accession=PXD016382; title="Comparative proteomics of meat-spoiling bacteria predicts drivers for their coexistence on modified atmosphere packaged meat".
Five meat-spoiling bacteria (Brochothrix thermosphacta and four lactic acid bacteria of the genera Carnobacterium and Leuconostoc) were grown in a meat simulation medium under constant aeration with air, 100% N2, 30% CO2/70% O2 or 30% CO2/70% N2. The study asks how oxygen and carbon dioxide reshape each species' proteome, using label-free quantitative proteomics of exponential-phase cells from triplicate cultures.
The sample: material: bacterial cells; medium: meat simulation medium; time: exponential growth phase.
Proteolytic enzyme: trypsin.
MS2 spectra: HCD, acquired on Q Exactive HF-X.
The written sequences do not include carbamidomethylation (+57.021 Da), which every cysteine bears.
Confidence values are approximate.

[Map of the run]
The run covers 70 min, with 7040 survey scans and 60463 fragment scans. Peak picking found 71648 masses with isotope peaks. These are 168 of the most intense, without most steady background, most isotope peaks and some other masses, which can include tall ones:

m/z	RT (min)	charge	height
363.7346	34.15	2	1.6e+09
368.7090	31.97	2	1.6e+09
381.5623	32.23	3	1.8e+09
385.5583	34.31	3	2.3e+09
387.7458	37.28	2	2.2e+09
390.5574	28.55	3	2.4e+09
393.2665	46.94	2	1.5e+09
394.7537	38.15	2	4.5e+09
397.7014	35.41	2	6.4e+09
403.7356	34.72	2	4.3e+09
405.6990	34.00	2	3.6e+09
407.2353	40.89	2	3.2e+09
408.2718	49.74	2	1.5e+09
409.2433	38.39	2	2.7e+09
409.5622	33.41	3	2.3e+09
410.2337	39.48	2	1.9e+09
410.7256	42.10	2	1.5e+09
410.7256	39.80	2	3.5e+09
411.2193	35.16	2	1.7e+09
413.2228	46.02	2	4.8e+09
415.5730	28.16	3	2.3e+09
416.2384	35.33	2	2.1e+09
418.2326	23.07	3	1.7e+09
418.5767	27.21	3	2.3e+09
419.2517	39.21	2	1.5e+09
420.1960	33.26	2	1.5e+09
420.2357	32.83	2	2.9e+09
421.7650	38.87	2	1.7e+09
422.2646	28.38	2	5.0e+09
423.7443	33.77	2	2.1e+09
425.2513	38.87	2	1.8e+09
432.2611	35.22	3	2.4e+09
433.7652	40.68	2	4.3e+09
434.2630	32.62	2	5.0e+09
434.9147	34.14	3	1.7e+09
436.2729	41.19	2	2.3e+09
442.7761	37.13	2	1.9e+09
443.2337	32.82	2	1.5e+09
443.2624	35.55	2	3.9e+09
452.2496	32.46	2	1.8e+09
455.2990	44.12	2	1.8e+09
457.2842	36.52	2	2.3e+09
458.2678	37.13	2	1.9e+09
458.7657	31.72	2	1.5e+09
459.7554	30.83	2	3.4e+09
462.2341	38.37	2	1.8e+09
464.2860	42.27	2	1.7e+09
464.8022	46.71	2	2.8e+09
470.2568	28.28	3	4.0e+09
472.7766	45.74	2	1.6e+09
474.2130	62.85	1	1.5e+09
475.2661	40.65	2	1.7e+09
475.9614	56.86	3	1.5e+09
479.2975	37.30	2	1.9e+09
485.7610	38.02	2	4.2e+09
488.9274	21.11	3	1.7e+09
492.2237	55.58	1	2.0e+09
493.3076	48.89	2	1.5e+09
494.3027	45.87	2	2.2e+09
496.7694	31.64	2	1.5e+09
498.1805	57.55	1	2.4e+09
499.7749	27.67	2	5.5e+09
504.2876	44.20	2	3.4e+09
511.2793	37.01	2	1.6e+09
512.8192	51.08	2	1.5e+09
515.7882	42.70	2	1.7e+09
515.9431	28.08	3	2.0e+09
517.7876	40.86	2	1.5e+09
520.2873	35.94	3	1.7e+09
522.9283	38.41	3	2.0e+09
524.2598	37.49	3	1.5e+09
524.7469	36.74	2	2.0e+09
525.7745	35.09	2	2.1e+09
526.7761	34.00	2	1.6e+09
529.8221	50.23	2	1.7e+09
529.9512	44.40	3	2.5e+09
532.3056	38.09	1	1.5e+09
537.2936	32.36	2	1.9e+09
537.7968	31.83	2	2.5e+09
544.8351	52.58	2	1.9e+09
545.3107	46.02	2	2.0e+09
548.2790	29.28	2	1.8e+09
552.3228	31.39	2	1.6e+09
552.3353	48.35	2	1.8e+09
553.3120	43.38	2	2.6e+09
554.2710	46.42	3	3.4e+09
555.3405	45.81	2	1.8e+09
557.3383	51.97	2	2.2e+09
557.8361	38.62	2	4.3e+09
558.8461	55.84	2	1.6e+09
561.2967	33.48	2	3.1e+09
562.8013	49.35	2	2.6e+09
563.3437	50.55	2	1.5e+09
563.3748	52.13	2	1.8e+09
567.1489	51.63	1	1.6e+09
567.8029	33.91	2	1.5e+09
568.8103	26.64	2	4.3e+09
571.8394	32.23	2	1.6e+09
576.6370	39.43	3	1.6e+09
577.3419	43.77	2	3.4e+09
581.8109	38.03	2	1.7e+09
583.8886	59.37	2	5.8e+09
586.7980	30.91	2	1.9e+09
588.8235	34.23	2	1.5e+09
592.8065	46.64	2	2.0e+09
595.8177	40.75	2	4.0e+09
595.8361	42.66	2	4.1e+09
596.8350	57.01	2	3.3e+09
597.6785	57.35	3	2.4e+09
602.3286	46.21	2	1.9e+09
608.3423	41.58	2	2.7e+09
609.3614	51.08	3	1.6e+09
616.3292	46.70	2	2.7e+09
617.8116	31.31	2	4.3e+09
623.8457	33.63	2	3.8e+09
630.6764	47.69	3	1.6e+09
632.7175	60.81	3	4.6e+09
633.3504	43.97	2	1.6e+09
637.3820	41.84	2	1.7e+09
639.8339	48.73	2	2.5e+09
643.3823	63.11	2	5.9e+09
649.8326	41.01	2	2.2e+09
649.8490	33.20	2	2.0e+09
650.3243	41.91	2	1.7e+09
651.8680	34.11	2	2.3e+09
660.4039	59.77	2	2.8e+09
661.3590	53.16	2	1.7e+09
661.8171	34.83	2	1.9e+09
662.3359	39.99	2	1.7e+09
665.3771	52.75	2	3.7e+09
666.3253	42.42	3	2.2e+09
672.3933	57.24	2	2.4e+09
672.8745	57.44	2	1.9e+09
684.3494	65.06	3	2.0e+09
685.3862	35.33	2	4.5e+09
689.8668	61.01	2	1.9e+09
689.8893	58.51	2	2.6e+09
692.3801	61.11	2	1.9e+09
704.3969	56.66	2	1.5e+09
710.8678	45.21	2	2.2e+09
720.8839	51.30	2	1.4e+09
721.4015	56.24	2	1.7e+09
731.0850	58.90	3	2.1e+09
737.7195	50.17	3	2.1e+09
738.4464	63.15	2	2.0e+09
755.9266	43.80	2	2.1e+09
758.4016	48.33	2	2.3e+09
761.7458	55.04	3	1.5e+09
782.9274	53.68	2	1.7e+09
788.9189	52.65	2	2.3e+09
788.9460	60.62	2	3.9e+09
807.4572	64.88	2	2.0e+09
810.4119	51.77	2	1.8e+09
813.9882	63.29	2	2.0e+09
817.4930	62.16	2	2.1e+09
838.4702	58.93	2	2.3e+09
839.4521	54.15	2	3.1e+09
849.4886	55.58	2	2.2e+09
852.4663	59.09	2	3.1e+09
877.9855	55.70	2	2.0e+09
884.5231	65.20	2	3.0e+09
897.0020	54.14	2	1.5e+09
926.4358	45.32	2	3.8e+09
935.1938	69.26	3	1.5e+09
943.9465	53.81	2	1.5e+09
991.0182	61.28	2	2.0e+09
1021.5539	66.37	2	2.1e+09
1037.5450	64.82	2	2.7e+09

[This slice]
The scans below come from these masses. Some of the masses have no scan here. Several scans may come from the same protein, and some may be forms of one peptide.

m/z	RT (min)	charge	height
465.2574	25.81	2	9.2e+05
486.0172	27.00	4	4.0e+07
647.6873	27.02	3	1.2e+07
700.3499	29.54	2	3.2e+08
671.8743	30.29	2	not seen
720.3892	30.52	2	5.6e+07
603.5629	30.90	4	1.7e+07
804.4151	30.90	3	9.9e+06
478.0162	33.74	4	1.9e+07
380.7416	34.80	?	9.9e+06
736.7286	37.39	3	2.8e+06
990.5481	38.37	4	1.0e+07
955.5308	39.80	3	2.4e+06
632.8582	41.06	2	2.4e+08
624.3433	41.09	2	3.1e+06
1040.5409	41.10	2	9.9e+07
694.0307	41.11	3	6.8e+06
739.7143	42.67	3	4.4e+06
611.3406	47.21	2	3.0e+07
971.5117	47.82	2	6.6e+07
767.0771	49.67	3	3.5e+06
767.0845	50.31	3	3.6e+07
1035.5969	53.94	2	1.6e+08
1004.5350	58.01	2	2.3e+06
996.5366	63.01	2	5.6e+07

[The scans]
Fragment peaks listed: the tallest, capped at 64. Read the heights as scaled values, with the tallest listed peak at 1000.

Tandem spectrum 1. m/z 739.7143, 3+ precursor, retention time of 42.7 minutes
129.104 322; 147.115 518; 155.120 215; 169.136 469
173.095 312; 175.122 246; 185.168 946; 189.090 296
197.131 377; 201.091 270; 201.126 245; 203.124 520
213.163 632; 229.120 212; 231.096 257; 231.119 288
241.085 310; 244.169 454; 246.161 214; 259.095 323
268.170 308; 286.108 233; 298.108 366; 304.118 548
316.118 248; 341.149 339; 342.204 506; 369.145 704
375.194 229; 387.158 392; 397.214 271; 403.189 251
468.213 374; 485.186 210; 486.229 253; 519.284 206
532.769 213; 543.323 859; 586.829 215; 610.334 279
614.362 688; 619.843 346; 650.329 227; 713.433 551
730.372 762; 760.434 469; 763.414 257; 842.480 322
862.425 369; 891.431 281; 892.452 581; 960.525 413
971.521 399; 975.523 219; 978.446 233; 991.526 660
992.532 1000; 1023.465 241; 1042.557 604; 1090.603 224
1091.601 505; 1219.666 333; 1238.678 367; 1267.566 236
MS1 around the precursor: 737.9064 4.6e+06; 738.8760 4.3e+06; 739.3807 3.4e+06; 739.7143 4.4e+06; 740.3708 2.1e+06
Top hit: TSDVSTSAQTPVAEEVAPVAEK isolated at M+1, highly likely
Peak annotations: 543.323 is y5, 614.362 is y6, 1042.557 is y10, 713.433 is y7, 304.118 is b3, 147.115 is y1, 971.521 is y9, 1238.678 is y12, 619.843 is y12++, 842.480 is y8, 129.104 is y1-H2O, 268.170 is internal-PVA, 189.090 is b2, 397.214 is internal-PVAE, 403.189 is b4, 978.446 is b10, 286.108 is b3-H2O, 375.194 is a4

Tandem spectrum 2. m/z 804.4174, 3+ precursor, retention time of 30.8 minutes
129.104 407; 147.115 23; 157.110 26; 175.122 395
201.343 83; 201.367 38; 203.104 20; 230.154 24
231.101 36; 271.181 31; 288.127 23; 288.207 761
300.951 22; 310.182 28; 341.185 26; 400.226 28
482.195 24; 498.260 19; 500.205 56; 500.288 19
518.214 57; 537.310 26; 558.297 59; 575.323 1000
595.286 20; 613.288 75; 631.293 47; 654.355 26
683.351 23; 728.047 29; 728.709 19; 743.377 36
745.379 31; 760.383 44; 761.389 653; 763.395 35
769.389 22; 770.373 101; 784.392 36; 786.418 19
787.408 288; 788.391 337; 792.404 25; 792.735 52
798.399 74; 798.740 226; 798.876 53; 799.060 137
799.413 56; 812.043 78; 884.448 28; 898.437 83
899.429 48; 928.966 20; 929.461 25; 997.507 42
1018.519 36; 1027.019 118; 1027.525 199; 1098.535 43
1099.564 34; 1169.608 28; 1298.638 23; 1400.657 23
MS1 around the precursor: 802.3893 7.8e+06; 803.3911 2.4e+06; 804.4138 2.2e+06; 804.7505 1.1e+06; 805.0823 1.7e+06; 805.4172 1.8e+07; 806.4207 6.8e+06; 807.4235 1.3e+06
Top hit: ETKPVAEEKTEATVNTNASTYK, highly likely
Peak annotations: 129.104 is y1-H2O, 798.740 is precursor-NH3+++, 1027.525 is y19++ isotope, 1027.019 is y19++, 898.437 is y8, 997.507 is y9, 784.392 is y7, 231.101 is b2, 884.448 is b8, 310.182 is y2, 537.310 is b5-H2O, 341.185 is b3-H2O, 929.461 is y17++ isotope, 1298.638 is y12, 147.115 is y1, 683.351 is y6, 928.966 is y17++, 203.104 is a2, 498.260 is y4

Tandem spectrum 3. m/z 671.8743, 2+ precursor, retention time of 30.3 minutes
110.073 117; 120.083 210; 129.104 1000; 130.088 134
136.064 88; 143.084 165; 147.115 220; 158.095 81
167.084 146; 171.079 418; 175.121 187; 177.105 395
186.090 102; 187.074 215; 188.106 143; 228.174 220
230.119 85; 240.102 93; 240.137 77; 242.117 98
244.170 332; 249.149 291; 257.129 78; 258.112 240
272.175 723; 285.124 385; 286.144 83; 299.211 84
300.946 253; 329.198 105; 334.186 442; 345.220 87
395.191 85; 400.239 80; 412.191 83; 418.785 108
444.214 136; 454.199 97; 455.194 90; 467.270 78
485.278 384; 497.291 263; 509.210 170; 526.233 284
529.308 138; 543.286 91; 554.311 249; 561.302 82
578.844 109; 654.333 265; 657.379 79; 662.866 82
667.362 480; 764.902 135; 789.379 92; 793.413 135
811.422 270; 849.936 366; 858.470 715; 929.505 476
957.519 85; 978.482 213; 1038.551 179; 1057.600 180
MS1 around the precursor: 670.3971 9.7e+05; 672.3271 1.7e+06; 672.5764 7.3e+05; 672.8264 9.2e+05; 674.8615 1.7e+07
Top hit: GEVKAPTVSETPK, almost certain
Peak annotations: 129.104 is y1-H2O, 858.470 is y8, 929.505 is y9, 485.278 is b5, 244.170 is y2, 147.115 is y1, 187.074 is b2, 1057.600 is y10, 529.308 is y10++, 130.088 is y1-NH3, 578.844 is y11++, 543.286 is y5-H2O, 345.220 is y3, 299.211 is internal-VKA, 286.144 is b3, 561.302 is y5, 662.866 is precursor-H2O++, 467.270 is b5-H2O

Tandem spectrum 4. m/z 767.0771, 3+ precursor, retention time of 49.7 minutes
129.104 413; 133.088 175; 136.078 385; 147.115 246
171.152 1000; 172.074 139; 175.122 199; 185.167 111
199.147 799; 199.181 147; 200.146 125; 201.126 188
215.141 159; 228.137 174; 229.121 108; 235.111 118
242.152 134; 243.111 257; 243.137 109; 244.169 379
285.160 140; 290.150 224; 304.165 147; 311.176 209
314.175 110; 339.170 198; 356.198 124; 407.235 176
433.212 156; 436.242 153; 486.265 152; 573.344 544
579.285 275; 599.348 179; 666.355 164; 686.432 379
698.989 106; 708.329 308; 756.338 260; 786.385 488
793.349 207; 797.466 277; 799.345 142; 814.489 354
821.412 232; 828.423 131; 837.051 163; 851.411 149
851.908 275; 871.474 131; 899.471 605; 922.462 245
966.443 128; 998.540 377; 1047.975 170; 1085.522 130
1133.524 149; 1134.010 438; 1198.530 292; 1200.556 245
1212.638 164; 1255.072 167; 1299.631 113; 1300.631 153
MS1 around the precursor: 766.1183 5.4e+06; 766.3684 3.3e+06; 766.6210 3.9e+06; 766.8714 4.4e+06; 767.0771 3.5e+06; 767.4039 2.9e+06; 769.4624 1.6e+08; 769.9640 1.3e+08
Top hit: DLKEINN(+0.98)LDSDNIQIGQQLK, about even / DLKEIN(+0.98)NLDSDNIQIGQQLK, less likely
These differ only in where the modification sits.
Peak annotations under the best match: 573.344 is y5, 129.104 is y1-H2O, 686.432 is y6, 814.489 is y7, 797.466 is y7-NH3, 147.115 is y1, 201.126 is a2, 599.348 is b5, 486.265 is b4, 828.423 is b7, 229.121 is b2

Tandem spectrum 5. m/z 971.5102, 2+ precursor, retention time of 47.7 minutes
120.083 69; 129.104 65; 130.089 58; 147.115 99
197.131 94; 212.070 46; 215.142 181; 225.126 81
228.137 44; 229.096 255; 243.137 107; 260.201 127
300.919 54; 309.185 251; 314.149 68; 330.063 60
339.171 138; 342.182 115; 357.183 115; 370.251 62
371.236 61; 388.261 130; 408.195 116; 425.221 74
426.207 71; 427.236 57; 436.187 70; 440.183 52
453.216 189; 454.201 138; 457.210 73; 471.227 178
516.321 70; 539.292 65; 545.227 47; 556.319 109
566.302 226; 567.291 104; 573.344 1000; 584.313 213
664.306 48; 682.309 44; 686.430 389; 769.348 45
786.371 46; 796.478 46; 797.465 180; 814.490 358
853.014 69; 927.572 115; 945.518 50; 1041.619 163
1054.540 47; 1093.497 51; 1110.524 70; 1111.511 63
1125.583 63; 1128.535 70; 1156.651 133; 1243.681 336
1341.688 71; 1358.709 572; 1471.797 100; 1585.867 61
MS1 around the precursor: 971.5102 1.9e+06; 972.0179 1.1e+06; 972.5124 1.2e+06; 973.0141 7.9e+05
Top hit: EINNLDSDNIQIGQQLK, almost certain
Peak annotations: 573.344 is y5, 1358.709 is y12, 686.430 is y6, 814.490 is y7, 1243.681 is y11, 229.096 is internal-NN, 566.302 is b5-H2O, 584.313 is b5, 453.216 is b4-H2O, 215.142 is a2, 797.465 is y7-NH3, 471.227 is b4, 1041.619 is y9, 454.201 is b4-NH3, 339.171 is b3-H2O, 1156.651 is y10, 388.261 is y3, 260.201 is y2, 342.182 is internal-INN, 357.183 is b3, 927.572 is y8, 556.319 is y5-NH3, 243.137 is b2, 567.291 is b5-NH3, 1471.797 is y13, 147.115 is y1, 225.126 is b2-H2O, 457.210 is internal-NNLD, 1341.688 is y12-NH3, 516.321 is y4, 1128.535 is b10, 1110.524 is b10-H2O, 314.149 is internal-GQQ, 129.104 is y1-H2O, 1111.511 is b10-NH3, 370.251 is y3-H2O, 371.236 is y3-NH3, 130.089 is y1-NH3, 427.236 is internal-QIGQ, 786.371 is b7, 769.348 is b7-NH3, 228.137 is internal-IN, 682.309 is b6-NH3

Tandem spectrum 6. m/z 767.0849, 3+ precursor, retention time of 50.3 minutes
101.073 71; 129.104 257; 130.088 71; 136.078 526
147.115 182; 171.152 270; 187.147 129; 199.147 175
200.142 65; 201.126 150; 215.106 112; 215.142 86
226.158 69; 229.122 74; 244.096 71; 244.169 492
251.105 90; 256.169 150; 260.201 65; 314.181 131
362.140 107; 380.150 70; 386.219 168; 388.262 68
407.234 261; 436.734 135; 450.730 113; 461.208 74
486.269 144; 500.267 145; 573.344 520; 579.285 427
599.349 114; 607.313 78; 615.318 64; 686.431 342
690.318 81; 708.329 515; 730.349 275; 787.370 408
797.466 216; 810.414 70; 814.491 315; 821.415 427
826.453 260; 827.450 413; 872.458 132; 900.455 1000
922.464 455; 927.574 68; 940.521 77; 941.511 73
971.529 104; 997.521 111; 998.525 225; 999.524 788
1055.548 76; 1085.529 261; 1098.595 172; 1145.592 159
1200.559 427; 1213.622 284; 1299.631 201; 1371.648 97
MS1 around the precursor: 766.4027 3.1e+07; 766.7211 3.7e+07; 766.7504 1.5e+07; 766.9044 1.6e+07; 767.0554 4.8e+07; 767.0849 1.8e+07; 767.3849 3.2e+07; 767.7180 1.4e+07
Top hit: DLKEINNLDSDNIQIGQQLK isolated at M+1, almost certain
Peak annotations: 573.344 is y5, 686.431 is y6, 814.491 is y7, 129.104 is y1-H2O, 797.466 is y7-NH3, 147.115 is y1, 201.126 is a2, 599.349 is b5, 1371.648 is b12, 940.521 is b8, 1055.548 is b9, 229.122 is b2, 101.073 is imm Q, 130.088 is y1-NH3, 810.414 is b7-NH3, 927.574 is y8, 388.262 is y3, 260.201 is y2

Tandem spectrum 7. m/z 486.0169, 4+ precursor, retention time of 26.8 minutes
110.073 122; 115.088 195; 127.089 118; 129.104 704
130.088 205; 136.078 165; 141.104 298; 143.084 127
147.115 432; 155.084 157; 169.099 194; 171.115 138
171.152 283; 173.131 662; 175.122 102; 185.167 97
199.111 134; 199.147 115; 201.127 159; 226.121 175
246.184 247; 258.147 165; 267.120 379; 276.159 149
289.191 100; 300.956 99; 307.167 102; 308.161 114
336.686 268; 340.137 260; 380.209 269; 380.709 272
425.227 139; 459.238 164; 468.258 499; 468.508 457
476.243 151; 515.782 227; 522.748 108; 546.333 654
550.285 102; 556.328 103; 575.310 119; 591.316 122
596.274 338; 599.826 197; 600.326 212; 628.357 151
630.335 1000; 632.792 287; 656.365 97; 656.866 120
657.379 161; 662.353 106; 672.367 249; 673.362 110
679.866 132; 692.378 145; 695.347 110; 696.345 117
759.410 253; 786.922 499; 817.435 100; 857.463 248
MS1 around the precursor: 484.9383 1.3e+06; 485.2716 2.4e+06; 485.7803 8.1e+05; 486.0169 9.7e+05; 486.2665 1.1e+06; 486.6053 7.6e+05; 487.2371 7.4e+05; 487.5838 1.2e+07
Top hit: APTVSETPKETKPVAEEK, almost certain
Peak annotations: 129.104 is y1-H2O, 468.258 is y17++++, 786.922 is y14++, 468.508 is y17++++ isotope, 147.115 is y1, 141.104 is a2, 336.686 is y6++, 672.367 is y6, 515.782 is y9++, 130.088 is y1-NH3, 169.099 is b2, 258.147 is y2-H2O, 628.357 is y11++, 476.243 is y4, 276.159 is y2, 575.310 is y5

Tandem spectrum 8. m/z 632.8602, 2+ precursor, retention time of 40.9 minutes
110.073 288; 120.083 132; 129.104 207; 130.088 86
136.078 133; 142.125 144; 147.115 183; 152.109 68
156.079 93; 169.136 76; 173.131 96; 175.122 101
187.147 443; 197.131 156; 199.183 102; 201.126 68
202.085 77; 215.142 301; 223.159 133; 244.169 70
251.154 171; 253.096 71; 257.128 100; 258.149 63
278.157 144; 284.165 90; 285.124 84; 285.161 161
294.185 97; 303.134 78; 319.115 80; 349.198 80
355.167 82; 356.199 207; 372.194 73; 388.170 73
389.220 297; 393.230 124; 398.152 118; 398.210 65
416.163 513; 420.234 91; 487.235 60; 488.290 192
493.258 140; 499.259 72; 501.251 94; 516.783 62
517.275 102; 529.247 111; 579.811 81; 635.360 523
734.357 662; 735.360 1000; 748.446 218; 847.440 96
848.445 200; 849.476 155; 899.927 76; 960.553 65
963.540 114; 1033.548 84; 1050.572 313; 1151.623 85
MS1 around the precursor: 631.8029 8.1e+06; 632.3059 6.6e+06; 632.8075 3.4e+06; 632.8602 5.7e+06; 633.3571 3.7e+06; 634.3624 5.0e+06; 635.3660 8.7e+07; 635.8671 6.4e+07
Top hit: LTSNTIFVNQK, almost certain
Peak annotations: 635.360 is y5, 187.147 is a2, 1050.572 is y9, 215.142 is b2, 389.220 is y3, 748.446 is y6, 129.104 is y1-H2O, 488.290 is y4, 147.115 is y1, 197.131 is b2-H2O, 120.083 is imm F, 963.540 is y8, 517.275 is y9-NH3++, 284.165 is b3-H2O, 130.088 is y1-NH3, 1151.623 is y10, 1033.548 is y9-NH3, 285.124 is internal-TSN-H2O, 303.134 is internal-TSN, 372.194 is y3-NH3, 499.259 is b5-H2O, 398.210 is b4-H2O, 258.149 is y2-NH3, 516.783 is y9-H2O++
Likely also present: YDHLPEDAFR (2+), giving 175.122 is y1, 393.230 is y3, 416.163 is b3, 529.247 is b4, 734.357 is y6, 847.440 is y7

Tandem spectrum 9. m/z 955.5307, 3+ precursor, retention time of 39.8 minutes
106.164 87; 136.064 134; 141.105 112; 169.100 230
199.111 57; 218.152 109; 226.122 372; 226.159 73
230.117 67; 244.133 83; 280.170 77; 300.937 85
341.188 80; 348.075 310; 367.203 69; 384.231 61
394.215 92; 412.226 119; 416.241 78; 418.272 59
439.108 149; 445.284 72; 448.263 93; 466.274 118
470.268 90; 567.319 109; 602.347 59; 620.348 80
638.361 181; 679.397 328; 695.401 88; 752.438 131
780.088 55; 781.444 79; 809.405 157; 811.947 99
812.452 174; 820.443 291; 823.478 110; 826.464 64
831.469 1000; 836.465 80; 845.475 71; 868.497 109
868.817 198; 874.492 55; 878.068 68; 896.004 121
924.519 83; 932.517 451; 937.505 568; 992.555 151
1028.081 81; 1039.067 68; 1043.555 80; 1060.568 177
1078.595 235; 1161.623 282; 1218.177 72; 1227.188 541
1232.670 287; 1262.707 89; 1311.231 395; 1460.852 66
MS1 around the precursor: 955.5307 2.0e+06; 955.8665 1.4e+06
Top hit: GSVPAPTVTAPKPTQTVATQTPSTQTVAK, highly likely
Peak annotations: 831.469 is y8, 1227.188 is y24++, 932.517 is y9, 1311.231 is y26++, 226.122 is b3-H2O, 1232.670 is y12, 1161.623 is y11, 1078.595 is y21++, 169.100 is internal-PA, 1060.568 is y10, 992.555 is y19++, 412.226 is b5, 466.274 is internal-PAPTV, 141.105 is internal-PA-CO, 218.152 is y2, 567.319 is internal-PAPTVT, 394.215 is b5-H2O, 470.268 is internal-PTVTA, 1262.707 is y25++, 244.133 is b3, 1028.081 is y20++, 341.188 is b4, 1043.555 is y10-NH3, 416.241 is y8++, 226.159 is internal-PK, 1218.177 is y24-H2O++, 367.203 is internal-PAPT, 230.117 is internal-TQ, 384.231 is a5, 602.347 is b13++, 418.272 is y4, 199.111 is internal-PT, 874.492 is y26+++

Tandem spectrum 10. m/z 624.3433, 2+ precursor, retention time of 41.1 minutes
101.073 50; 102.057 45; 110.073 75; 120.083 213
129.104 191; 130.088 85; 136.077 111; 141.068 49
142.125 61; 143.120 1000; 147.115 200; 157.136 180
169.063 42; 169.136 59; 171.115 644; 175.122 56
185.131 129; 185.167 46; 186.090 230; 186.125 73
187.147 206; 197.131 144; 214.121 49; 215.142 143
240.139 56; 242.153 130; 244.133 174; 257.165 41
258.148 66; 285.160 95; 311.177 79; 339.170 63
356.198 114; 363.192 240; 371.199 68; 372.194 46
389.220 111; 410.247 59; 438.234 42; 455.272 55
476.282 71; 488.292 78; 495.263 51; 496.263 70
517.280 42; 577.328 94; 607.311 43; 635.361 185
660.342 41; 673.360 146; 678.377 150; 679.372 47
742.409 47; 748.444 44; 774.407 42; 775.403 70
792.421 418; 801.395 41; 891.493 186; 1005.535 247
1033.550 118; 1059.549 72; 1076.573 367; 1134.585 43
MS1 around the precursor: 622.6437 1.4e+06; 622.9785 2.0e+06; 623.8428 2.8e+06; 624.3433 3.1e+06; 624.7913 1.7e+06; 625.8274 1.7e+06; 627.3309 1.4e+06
Top hit: AVANVNTTISEK isolated at M+1, highly likely
Peak annotations: 143.120 is a2, 171.115 is b2, 792.421 is y7, 1076.573 is y10, 1005.535 is y9, 363.192 is y3, 186.090 is internal-AN, 187.147 is internal-TI-CO, 147.115 is y1, 129.104 is y1-H2O, 891.493 is y8, 678.377 is y6, 197.131 is internal-TI-H2O, 215.142 is internal-TI, 242.153 is b3, 356.198 is b4, 285.160 is internal-VAN, 577.328 is y5, 130.088 is y1-NH3, 186.125 is internal-NV-CO, 1059.549 is y10-NH3, 476.282 is y4, 258.148 is y2-H2O, 339.170 is b4-NH3, 455.272 is b5, 214.121 is internal-NV, 102.057 is imm E, 774.407 is y7-H2O

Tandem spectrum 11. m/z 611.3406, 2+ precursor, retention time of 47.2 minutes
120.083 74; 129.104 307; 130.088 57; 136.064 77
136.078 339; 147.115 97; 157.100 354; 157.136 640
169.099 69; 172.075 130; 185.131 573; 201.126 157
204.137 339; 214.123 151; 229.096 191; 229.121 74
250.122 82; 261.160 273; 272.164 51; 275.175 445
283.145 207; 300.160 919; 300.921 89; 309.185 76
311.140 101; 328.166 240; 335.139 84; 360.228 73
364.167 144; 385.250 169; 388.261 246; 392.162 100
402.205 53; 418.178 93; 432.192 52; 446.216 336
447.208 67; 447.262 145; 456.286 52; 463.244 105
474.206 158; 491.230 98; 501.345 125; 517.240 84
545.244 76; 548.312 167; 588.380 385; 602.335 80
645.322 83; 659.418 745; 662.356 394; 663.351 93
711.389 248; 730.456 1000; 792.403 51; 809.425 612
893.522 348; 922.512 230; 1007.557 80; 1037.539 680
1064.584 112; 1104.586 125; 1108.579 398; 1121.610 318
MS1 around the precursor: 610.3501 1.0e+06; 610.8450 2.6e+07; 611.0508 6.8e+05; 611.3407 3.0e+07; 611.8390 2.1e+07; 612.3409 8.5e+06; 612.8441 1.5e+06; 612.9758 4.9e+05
Top hit: IADLFNTSVNK, highly likely
Peak annotations: 300.160 is b3, 1037.539 is y9, 157.136 is a2, 809.425 is y7, 185.131 is b2, 1108.579 is y10, 662.356 is y6, 129.104 is y1-H2O, 261.160 is y2, 922.512 is y8, 548.312 is y5, 447.262 is y4, 147.115 is y1, 602.335 is precursor-H2O++, 120.083 is imm F, 360.228 is y3, 130.088 is y1-NH3, 402.205 is internal-NTSV, 272.164 is a3, 792.403 is y7-NH3
Likely also present: VGGNYAASLLAGK (2+), giving 157.100 is b2, 204.137 is y2, 214.123 is b3, 275.175 is y3, 328.166 is b4, 388.261 is y4, 491.230 is b5, 501.345 is y5, 588.380 is y6, 659.418 is y7, 730.456 is y8, 893.522 is y9, 1064.584 is y11, 1121.610 is y12

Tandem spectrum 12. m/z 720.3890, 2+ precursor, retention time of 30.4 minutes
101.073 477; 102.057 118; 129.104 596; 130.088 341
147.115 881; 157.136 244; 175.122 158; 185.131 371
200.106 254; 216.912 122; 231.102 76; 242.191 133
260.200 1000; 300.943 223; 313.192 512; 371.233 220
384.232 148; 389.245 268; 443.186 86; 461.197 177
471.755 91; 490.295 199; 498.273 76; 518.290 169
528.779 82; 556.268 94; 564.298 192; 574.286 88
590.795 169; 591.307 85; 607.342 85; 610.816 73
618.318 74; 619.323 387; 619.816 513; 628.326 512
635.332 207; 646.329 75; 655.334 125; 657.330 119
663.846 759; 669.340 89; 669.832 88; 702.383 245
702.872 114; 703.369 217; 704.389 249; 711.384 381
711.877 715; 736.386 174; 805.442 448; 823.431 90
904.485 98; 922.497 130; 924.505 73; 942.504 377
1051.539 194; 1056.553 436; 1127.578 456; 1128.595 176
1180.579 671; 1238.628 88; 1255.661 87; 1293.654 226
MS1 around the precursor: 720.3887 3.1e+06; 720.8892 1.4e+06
Top hit: IAQANHTSVEELK, almost certain
Peak annotations: 260.200 is y2, 147.115 is y1, 663.846 is y12++, 711.877 is precursor-NH3++, 1180.579 is b11, 129.104 is y1-H2O, 619.816 is y11-NH3++, 628.326 is y11++, 313.192 is b3, 101.073 is imm Q, 1127.578 is y10, 805.442 is y7, 1056.553 is y9, 619.323 is y11-H2O++, 711.384 is precursor-H2O++, 942.504 is y8, 185.131 is b2, 130.088 is y1-NH3, 389.245 is y3, 200.106 is internal-AQ, 704.389 is y6, 157.136 is a2, 1293.654 is b12, 371.233 is y3-H2O, 635.332 is b6, 1051.539 is b10, 564.298 is y10++, 736.386 is b7, 518.290 is y4, 590.795 is b11++, 384.232 is b4, 242.191 is y2-H2O, 922.497 is b9, 655.334 is y12-NH3++, 102.057 is imm E, 904.485 is b9-H2O, 471.755 is y8++, 1238.628 is y11-NH3, 607.342 is a6, 528.779 is y9++, 498.273 is b5

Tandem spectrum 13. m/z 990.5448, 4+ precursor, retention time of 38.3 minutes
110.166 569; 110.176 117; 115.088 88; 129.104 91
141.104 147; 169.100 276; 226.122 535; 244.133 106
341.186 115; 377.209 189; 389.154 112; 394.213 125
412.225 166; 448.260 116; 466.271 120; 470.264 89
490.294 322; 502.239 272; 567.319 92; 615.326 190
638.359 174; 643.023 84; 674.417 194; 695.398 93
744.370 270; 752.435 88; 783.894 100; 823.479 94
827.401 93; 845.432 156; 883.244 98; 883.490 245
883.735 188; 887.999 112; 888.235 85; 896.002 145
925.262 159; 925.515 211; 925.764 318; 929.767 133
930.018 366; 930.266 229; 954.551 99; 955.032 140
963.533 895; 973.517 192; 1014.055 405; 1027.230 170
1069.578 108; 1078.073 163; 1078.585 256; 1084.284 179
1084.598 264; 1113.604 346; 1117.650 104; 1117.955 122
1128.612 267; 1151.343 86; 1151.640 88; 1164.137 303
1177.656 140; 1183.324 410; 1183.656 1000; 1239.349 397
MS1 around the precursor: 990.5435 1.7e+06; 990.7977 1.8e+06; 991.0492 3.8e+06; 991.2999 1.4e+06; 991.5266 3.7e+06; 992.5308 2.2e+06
Relative to scan 9, the neutral mass is about 1094.58 Da heavier. Recurring here: scan 9's b3, b4 and b5. Shifted by that mass, divided by the ion's charge: scan 9's y8++ to 963.533 (y19++ here), y26+++ to 1239.349 (y37+++ here).
Top hit: GSVPAPTVTAPKPTQTVATQTPSTQTVAKPSVSASTHTVK, about even
Peak annotations: 1183.656 is y35+++ isotope, 963.533 is y19++, 226.122 is b3-H2O, 1183.324 is y35+++, 1014.055 is y20++, 1239.349 is y37+++, 930.018 is y37++++ isotope, 1113.604 is y11, 1164.137 is y23++, 1128.612 is y22++, 930.266 is y37++++ 2nd isotope, 412.225 is b5, 929.767 is y37++++, 394.213 is b5-H2O, 466.271 is internal-PAPTV, 341.186 is b4, 1069.578 is y21-NH3++, 244.133 is b3, 567.319 is internal-PAPTVT, 129.104 is y1-H2O, 470.264 is internal-PTVTA

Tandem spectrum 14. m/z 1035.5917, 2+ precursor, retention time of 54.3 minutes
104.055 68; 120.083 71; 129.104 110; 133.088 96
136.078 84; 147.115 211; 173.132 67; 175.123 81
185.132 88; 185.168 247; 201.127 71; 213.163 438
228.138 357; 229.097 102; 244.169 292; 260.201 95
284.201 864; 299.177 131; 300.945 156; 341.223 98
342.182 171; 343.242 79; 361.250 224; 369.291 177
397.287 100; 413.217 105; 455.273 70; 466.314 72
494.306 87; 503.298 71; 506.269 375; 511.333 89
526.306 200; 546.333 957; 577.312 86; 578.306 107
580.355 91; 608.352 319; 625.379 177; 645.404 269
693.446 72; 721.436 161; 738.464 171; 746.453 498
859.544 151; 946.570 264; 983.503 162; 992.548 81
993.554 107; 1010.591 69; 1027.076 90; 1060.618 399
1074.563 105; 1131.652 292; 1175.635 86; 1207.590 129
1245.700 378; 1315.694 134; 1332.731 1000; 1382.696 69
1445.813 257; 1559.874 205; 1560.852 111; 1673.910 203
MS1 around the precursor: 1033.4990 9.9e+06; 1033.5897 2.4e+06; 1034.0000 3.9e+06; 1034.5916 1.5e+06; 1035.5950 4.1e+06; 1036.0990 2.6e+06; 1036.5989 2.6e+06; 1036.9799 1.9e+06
Top hit: LVALNNLSNANSLTVGQTLK, highly likely
Peak annotations: 1332.731 is y13, 546.333 is y5, 284.201 is b3, 746.453 is y7, 213.163 is b2, 1060.618 is y10, 1245.700 is y12, 228.138 is internal-LN, 608.352 is b6-NH3, 1131.652 is y11, 645.404 is y6, 946.570 is y9, 1445.813 is y14, 185.168 is a2, 361.250 is y3, 147.115 is y1, 1559.874 is y15, 1673.910 is y16, 369.291 is a4, 625.379 is b6, 738.464 is b7, 342.182 is internal-LNN, 721.436 is b7-NH3, 859.544 is y8, 1315.694 is y13-NH3, 299.177 is internal-ALN, 129.104 is y1-H2O, 993.554 is b10-NH3, 413.217 is internal-ALNN, 229.097 is internal-NN, 397.287 is b4, 260.201 is y2, 1027.076 is precursor-NH3++, 511.333 is b5, 185.132 is internal-AL, 494.306 is b5-NH3, 343.242 is y3-H2O, 201.127 is internal-LS, 173.132 is internal-LS-CO

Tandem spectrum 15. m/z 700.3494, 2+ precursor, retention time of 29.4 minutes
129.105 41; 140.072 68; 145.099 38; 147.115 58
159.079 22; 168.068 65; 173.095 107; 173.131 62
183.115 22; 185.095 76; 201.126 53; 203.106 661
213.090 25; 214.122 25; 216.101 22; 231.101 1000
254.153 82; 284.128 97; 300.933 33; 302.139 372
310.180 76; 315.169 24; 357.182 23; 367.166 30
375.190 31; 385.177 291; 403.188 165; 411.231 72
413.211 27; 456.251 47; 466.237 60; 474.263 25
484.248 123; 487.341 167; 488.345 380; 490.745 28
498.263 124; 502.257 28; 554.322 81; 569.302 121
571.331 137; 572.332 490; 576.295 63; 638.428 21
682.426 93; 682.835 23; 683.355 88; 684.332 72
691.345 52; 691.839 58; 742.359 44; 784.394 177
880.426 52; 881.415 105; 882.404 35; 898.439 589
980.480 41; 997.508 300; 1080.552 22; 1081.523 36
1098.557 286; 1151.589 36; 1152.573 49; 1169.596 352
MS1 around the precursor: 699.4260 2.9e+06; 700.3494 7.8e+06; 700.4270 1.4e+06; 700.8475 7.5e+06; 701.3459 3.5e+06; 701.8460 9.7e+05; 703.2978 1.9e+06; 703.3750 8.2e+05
Compared with scan 2, this peptide measures about 1011.55 Da lighter. Shared peaks include that scan's y1, y2, y4, y7, y8 and y9.
Top hit: TEATVNTNASTYK, almost certain
Peak annotations: 231.101 is b2, 203.106 is a2, 898.439 is y8, 302.139 is b3, 1169.596 is y11, 997.508 is y9, 385.177 is b4-H2O, 1098.557 is y10, 784.394 is y7, 403.188 is b4, 498.263 is y4, 484.248 is b5-H2O, 569.302 is y5, 173.095 is internal-AT, 881.415 is y8-NH3, 284.128 is b3-H2O, 310.180 is y2, 411.231 is y3, 576.295 is y11-H2O++, 173.131 is internal-TV-CO, 147.115 is y1, 691.839 is precursor-NH3++, 201.126 is internal-TV, 691.345 is precursor-H2O++, 880.426 is y8-H2O, 1152.573 is y11-NH3, 129.105 is y1-H2O, 980.480 is y9-NH3, 145.099 is internal-AT-CO, 1151.589 is y11-H2O, 1081.523 is y10-NH3, 375.190 is a4, 502.257 is b5, 490.745 is y9-NH3++, 214.122 is internal-VN, 213.090 is b2-H2O, 474.263 is a5, 315.169 is internal-TVN, 216.101 is internal-NT, 183.115 is internal-TV-H2O, 159.079 is internal-AS, 1080.552 is y10-H2O

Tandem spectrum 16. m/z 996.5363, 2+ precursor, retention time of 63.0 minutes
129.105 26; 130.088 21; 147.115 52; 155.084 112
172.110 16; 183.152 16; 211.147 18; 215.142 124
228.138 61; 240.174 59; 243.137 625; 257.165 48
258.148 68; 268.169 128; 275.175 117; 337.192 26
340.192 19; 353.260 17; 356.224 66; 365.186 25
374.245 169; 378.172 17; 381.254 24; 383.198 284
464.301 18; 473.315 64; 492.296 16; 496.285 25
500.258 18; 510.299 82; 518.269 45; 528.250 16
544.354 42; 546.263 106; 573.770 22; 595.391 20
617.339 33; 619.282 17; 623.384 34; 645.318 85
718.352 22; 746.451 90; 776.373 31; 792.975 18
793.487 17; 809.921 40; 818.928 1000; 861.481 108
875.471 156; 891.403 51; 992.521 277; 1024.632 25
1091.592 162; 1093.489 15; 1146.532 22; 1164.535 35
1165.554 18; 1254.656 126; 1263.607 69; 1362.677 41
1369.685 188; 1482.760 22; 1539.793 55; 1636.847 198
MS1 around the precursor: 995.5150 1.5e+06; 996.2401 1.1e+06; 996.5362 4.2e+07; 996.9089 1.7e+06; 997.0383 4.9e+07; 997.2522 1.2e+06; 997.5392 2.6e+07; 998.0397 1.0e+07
Top hit: LEIPGIDYVMDTTAVVQK, almost certain
Peak annotations: 818.928 is y15++, 243.137 is b2, 383.198 is internal-PGID, 992.521 is y9, 1636.847 is y15, 1369.685 is y12, 374.245 is y3, 1091.592 is y10, 875.471 is y16++, 268.169 is internal-IPG, 1254.656 is y11, 215.142 is a2, 275.175 is y2, 155.084 is internal-PG, 861.481 is y8, 546.263 is internal-PGIDY, 746.451 is y7, 510.299 is b5, 258.148 is y2-NH3, 356.224 is b3, 473.315 is y4, 228.138 is internal-VQ, 1539.793 is y14, 147.115 is y1, 257.165 is y2-H2O, 544.354 is y5, 809.921 is y15-H2O++, 623.384 is b6, 129.105 is y1-H2O, 381.254 is internal-IPGI, 1482.760 is y13, 130.088 is y1-NH3, 595.391 is a6, 340.192 is internal-EIP, 211.147 is internal-IP, 378.172 is internal-DYV, 183.152 is internal-IP-CO

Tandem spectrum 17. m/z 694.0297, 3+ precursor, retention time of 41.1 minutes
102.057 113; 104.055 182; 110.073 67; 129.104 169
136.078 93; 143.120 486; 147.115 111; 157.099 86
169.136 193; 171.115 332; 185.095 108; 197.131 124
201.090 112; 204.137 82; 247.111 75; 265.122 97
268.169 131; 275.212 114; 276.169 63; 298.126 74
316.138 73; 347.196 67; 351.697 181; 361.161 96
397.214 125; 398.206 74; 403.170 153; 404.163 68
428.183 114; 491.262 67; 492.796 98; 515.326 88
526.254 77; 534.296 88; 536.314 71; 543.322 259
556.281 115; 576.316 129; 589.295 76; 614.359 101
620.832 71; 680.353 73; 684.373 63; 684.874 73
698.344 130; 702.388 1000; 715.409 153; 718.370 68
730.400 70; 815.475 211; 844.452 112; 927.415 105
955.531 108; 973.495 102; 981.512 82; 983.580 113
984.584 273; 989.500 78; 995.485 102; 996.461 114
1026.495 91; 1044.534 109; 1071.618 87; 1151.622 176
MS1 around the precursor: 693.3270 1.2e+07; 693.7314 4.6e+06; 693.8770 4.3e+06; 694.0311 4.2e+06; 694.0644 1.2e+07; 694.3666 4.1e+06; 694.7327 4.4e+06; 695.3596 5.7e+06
Top hit: AAPVAEETAPVAEETAPVAEK, highly likely
Peak annotations: 543.322 is y5, 129.104 is y1-H2O, 715.409 is y7, 102.057 is imm E, 844.452 is y8, 147.115 is y1, 1044.534 is y10, 973.495 is y9, 614.359 is y6, 620.832 is y12++, 347.196 is y3
Likely also present: SPMSPWGKPTLGK (2+), giving 185.095 is b2, 204.137 is y2, 316.138 is b3, 403.170 is b4, 515.326 is y5, 983.580 is y9

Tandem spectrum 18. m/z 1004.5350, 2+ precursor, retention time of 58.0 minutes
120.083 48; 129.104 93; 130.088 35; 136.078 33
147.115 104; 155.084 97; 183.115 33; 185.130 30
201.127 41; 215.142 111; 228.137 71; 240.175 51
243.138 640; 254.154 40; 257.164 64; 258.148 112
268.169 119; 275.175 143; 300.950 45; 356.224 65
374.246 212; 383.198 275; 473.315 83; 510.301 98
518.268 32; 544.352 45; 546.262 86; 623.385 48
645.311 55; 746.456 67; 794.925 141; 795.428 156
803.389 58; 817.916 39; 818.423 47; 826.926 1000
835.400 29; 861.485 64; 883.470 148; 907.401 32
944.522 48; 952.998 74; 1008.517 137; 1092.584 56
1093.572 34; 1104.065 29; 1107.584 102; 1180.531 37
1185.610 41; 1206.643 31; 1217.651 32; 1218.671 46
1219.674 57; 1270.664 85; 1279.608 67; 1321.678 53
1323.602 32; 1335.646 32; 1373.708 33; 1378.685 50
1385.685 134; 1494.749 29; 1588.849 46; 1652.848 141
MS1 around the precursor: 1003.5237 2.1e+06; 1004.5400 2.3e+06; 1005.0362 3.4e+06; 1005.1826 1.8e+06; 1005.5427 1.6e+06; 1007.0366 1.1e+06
Against scan 16, the neutral mass is about 16.00 Da heavier. Shared peaks include that scan's b6, y1, y2, y3, y4, y5, y7 and y8. Shifted by that mass: scan 16's y9 to 1008.517, y10 to 1107.584, y11 to 1270.664, y12 to 1385.685, y15 to 1652.848.
Top hit: LEIPGIDYVM(+15.99)DTTAVVQK, almost certain
Peak annotations: 826.926 is y15++, 243.138 is b2, 383.198 is internal-PGID, 374.246 is y3, 795.428 is y15-CH4SO++ isotope, 883.470 is y16++, 275.175 is y2, 794.925 is y15-CH4SO++, 1652.848 is y15, 1008.517 is y9, 1385.685 is y12, 268.169 is internal-IPG, 258.148 is y2-NH3, 215.142 is a2, 147.115 is y1, 1107.584 is y10, 510.301 is b5, 155.084 is internal-PG, 129.104 is y1-H2O, 546.262 is internal-PGIDY, 1270.664 is y11, 473.315 is y4, 228.137 is internal-VQ, 746.456 is y7, 356.224 is b3, 257.164 is y2-H2O, 861.485 is y8, 1321.678 is y12-CH4SO, 623.385 is b6, 944.522 is y9-CH4SO, 818.423 is y15-H2O++ isotope, 1588.849 is y15-CH4SO, 544.352 is y5, 817.916 is y15-H2O++, 130.088 is y1-NH3, 136.078 is imm Y

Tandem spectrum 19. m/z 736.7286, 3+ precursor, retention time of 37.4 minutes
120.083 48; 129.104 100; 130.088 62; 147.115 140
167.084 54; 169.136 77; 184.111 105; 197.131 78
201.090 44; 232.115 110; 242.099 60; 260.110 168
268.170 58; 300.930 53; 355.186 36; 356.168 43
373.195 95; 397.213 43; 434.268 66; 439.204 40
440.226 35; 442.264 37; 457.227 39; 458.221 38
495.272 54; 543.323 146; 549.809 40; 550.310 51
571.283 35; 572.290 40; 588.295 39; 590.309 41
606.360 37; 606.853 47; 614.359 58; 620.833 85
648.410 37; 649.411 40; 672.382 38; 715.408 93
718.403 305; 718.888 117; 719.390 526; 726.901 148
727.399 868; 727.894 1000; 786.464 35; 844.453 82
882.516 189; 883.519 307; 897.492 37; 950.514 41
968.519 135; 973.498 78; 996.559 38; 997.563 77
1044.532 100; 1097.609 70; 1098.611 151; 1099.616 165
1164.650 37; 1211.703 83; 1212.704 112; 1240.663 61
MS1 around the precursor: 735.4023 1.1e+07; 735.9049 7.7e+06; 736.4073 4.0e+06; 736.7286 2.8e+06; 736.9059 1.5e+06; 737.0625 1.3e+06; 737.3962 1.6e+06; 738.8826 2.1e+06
Relative to scan 17, the neutral mass is about 128.10 Da heavier. The peaks in common include that scan's y1, y5, y6, y7, y8, y9, y10 and y12++.
Top hit: KAAPVAEETAPVAEETAPVAEK, highly likely
Peak annotations: 543.323 is y5, 147.115 is y1, 968.519 is b10, 129.104 is y1-H2O, 1044.532 is y10, 715.408 is y7, 620.833 is y12++, 844.453 is y8, 973.498 is y9, 130.088 is y1-NH3, 1240.663 is y12, 614.359 is y6, 950.514 is b10-H2O, 1164.650 is b12

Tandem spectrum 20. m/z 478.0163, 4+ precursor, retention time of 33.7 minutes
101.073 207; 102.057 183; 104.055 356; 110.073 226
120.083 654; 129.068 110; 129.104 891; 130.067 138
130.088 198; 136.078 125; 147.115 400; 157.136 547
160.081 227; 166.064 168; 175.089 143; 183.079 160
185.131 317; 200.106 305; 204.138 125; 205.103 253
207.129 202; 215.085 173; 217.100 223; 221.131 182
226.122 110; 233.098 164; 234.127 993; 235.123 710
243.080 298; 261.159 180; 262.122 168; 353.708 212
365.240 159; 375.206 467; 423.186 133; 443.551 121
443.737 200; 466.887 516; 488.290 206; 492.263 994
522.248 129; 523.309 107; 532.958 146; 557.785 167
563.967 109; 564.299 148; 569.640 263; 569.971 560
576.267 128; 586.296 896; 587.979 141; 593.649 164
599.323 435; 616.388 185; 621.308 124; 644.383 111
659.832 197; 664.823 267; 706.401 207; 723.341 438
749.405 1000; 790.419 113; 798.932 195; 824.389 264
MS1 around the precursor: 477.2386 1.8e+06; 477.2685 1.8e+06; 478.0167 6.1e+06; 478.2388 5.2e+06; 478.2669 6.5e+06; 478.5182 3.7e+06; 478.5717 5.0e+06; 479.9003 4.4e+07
Against scan 12, the neutral mass is about 469.27 Da heavier. Shared peaks include scan 12's b2 and y1. Moved by the same mass, divided by the ion's charge: that scan's y10++ to 798.932 (y14++ here).
Top hit: IAQANHTSVEELKNINK, almost certain
Peak annotations: 129.104 is y1-H2O, 157.136 is a2, 599.323 is y16+++, 147.115 is y1, 185.131 is b2, 110.073 is imm H, 101.073 is imm Q, 488.290 is y4, 130.088 is y1-NH3, 798.932 is y14++, 616.388 is y5, 102.057 is imm E, 261.159 is y2, 365.240 is y6++, 532.958 is y14+++, 790.419 is y14-NH3++

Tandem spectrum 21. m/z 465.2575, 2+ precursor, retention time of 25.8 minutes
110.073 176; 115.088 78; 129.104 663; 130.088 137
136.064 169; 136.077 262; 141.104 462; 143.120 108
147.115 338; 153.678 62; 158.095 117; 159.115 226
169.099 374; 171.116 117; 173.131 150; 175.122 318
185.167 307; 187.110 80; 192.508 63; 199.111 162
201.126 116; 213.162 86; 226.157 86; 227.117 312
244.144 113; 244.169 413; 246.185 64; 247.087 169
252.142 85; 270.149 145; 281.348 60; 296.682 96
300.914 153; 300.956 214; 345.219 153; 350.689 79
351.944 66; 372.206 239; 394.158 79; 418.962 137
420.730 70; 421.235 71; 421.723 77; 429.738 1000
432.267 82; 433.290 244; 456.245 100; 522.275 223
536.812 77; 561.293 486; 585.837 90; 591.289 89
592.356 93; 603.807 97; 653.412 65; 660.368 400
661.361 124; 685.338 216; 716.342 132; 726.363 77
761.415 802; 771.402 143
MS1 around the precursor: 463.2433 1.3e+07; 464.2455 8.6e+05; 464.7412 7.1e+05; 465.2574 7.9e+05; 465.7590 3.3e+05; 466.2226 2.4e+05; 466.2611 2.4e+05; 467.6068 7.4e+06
Against scan 3, this peptide measures about 413.23 Da lighter. Recurring here: that scan's y1, y2, y3 and y5.
Top hit: APTVSETPK, almost certain
Peak annotations: 429.738 is y8++, 761.415 is y7, 129.104 is y1-H2O, 561.293 is y5, 141.104 is a2, 244.169 is y2, 660.368 is y6, 169.099 is b2, 147.115 is y1, 372.206 is y7-H2O++, 159.115 is internal-VS-CO, 199.111 is internal-PT, 345.219 is y3, 173.131 is internal-TV-CO, 270.149 is b3, 130.088 is y1-NH3, 171.116 is internal-PT-CO, 201.126 is internal-TV, 226.157 is y2-H2O, 187.110 is internal-VS, 421.235 is y8-H2O++ isotope, 420.730 is y8-H2O++

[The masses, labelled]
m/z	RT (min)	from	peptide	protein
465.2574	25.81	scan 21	APTVSETPK	Endopeptidase p60 (A0A1D2L2U8)
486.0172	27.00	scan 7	APTVSETPKETKPVAEEK	Endopeptidase p60 (A0A1D2L2U8)
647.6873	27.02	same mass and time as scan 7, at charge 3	APTVSETPKETKPVAEEK	Endopeptidase p60 (A0A1D2L2U8)
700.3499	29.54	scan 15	TEATVNTNASTYK	Endopeptidase p60 (A0A1D2L2U8)
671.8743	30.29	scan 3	GEVKAPTVSETPK	Endopeptidase p60 (A0A1D2L2U8)
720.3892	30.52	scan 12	IAQANHTSVEELK	Endopeptidase p60 (A0A1D2L2U8)
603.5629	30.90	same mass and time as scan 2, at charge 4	ETKPVAEEKTEATVNTNASTYK	Endopeptidase p60 (A0A1D2L2U8)
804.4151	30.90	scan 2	ETKPVAEEKTEATVNTNASTYK	Endopeptidase p60 (A0A1D2L2U8)
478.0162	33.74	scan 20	IAQANHTSVEELKNINK	Endopeptidase p60 (A0A1D2L2U8)
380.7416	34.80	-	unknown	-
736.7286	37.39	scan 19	KAAPVAEETAPVAEETAPVAEK	Endopeptidase p60 (A0A1D2L2U8)
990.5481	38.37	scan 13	GSVPAPTVTAPKPTQTVATQTPSTQTVAKPSVSASTHTVK (uncertain)	Endopeptidase p60 (A0A1D2L2U8), if the peptide is right
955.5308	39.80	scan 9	GSVPAPTVTAPKPTQTVATQTPSTQTVAK	Endopeptidase p60 (A0A1D2L2U8)
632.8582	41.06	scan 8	LTSNTIFVNQK	Endopeptidase p60 (A0A1D2L2U8)
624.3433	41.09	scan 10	AVANVNTTISEK isolated at M+1	eno
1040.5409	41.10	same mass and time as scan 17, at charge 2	AAPVAEETAPVAEETAPVAEK	Endopeptidase p60 (A0A1D2L2U8)
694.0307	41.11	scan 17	AAPVAEETAPVAEETAPVAEK	Endopeptidase p60 (A0A1D2L2U8)
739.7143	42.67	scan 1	TSDVSTSAQTPVAEEVAPVAEK isolated at M+1	Endopeptidase p60 (A0A1D2L2U8)
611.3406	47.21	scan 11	IADLFNTSVNK	Endopeptidase p60 (A0A1D2L2U8)
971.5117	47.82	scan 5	EINNLDSDNIQIGQQLK	Endopeptidase p60 (A0A1D2L2U8)
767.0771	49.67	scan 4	DLKEINN(+0.98)LDSDNIQIGQQLK (site uncertain)	Endopeptidase p60 (A0A1D2L2U8)
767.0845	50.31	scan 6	DLKEINNLDSDNIQIGQQLK isolated at M+1	Endopeptidase p60 (A0A1D2L2U8)
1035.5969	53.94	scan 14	LVALNNLSNANSLTVGQTLK	Endopeptidase p60 (A0A1D2L2U8)
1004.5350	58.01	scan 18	LEIPGIDYVM(+15.99)DTTAVVQK	Endopeptidase p60 (A0A1D2L2U8)
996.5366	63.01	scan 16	LEIPGIDYVMDTTAVVQK	Endopeptidase p60 (A0A1D2L2U8)

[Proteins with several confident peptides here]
- Scans 1, 2, 3, 4, 5, 6, 7, 8, 9, 11, 12, 14, 15, 16, 17, 18, 19, 20 and 21: 17 peptides of Endopeptidase p60 (CNY62_03815, A0A1D2L2U8). These scans cover residues 51-70, 89-156, 170-191, 245-255, 278-312, 333-352 and 355-383 of its 593 residues. Scan 13 may belong here too.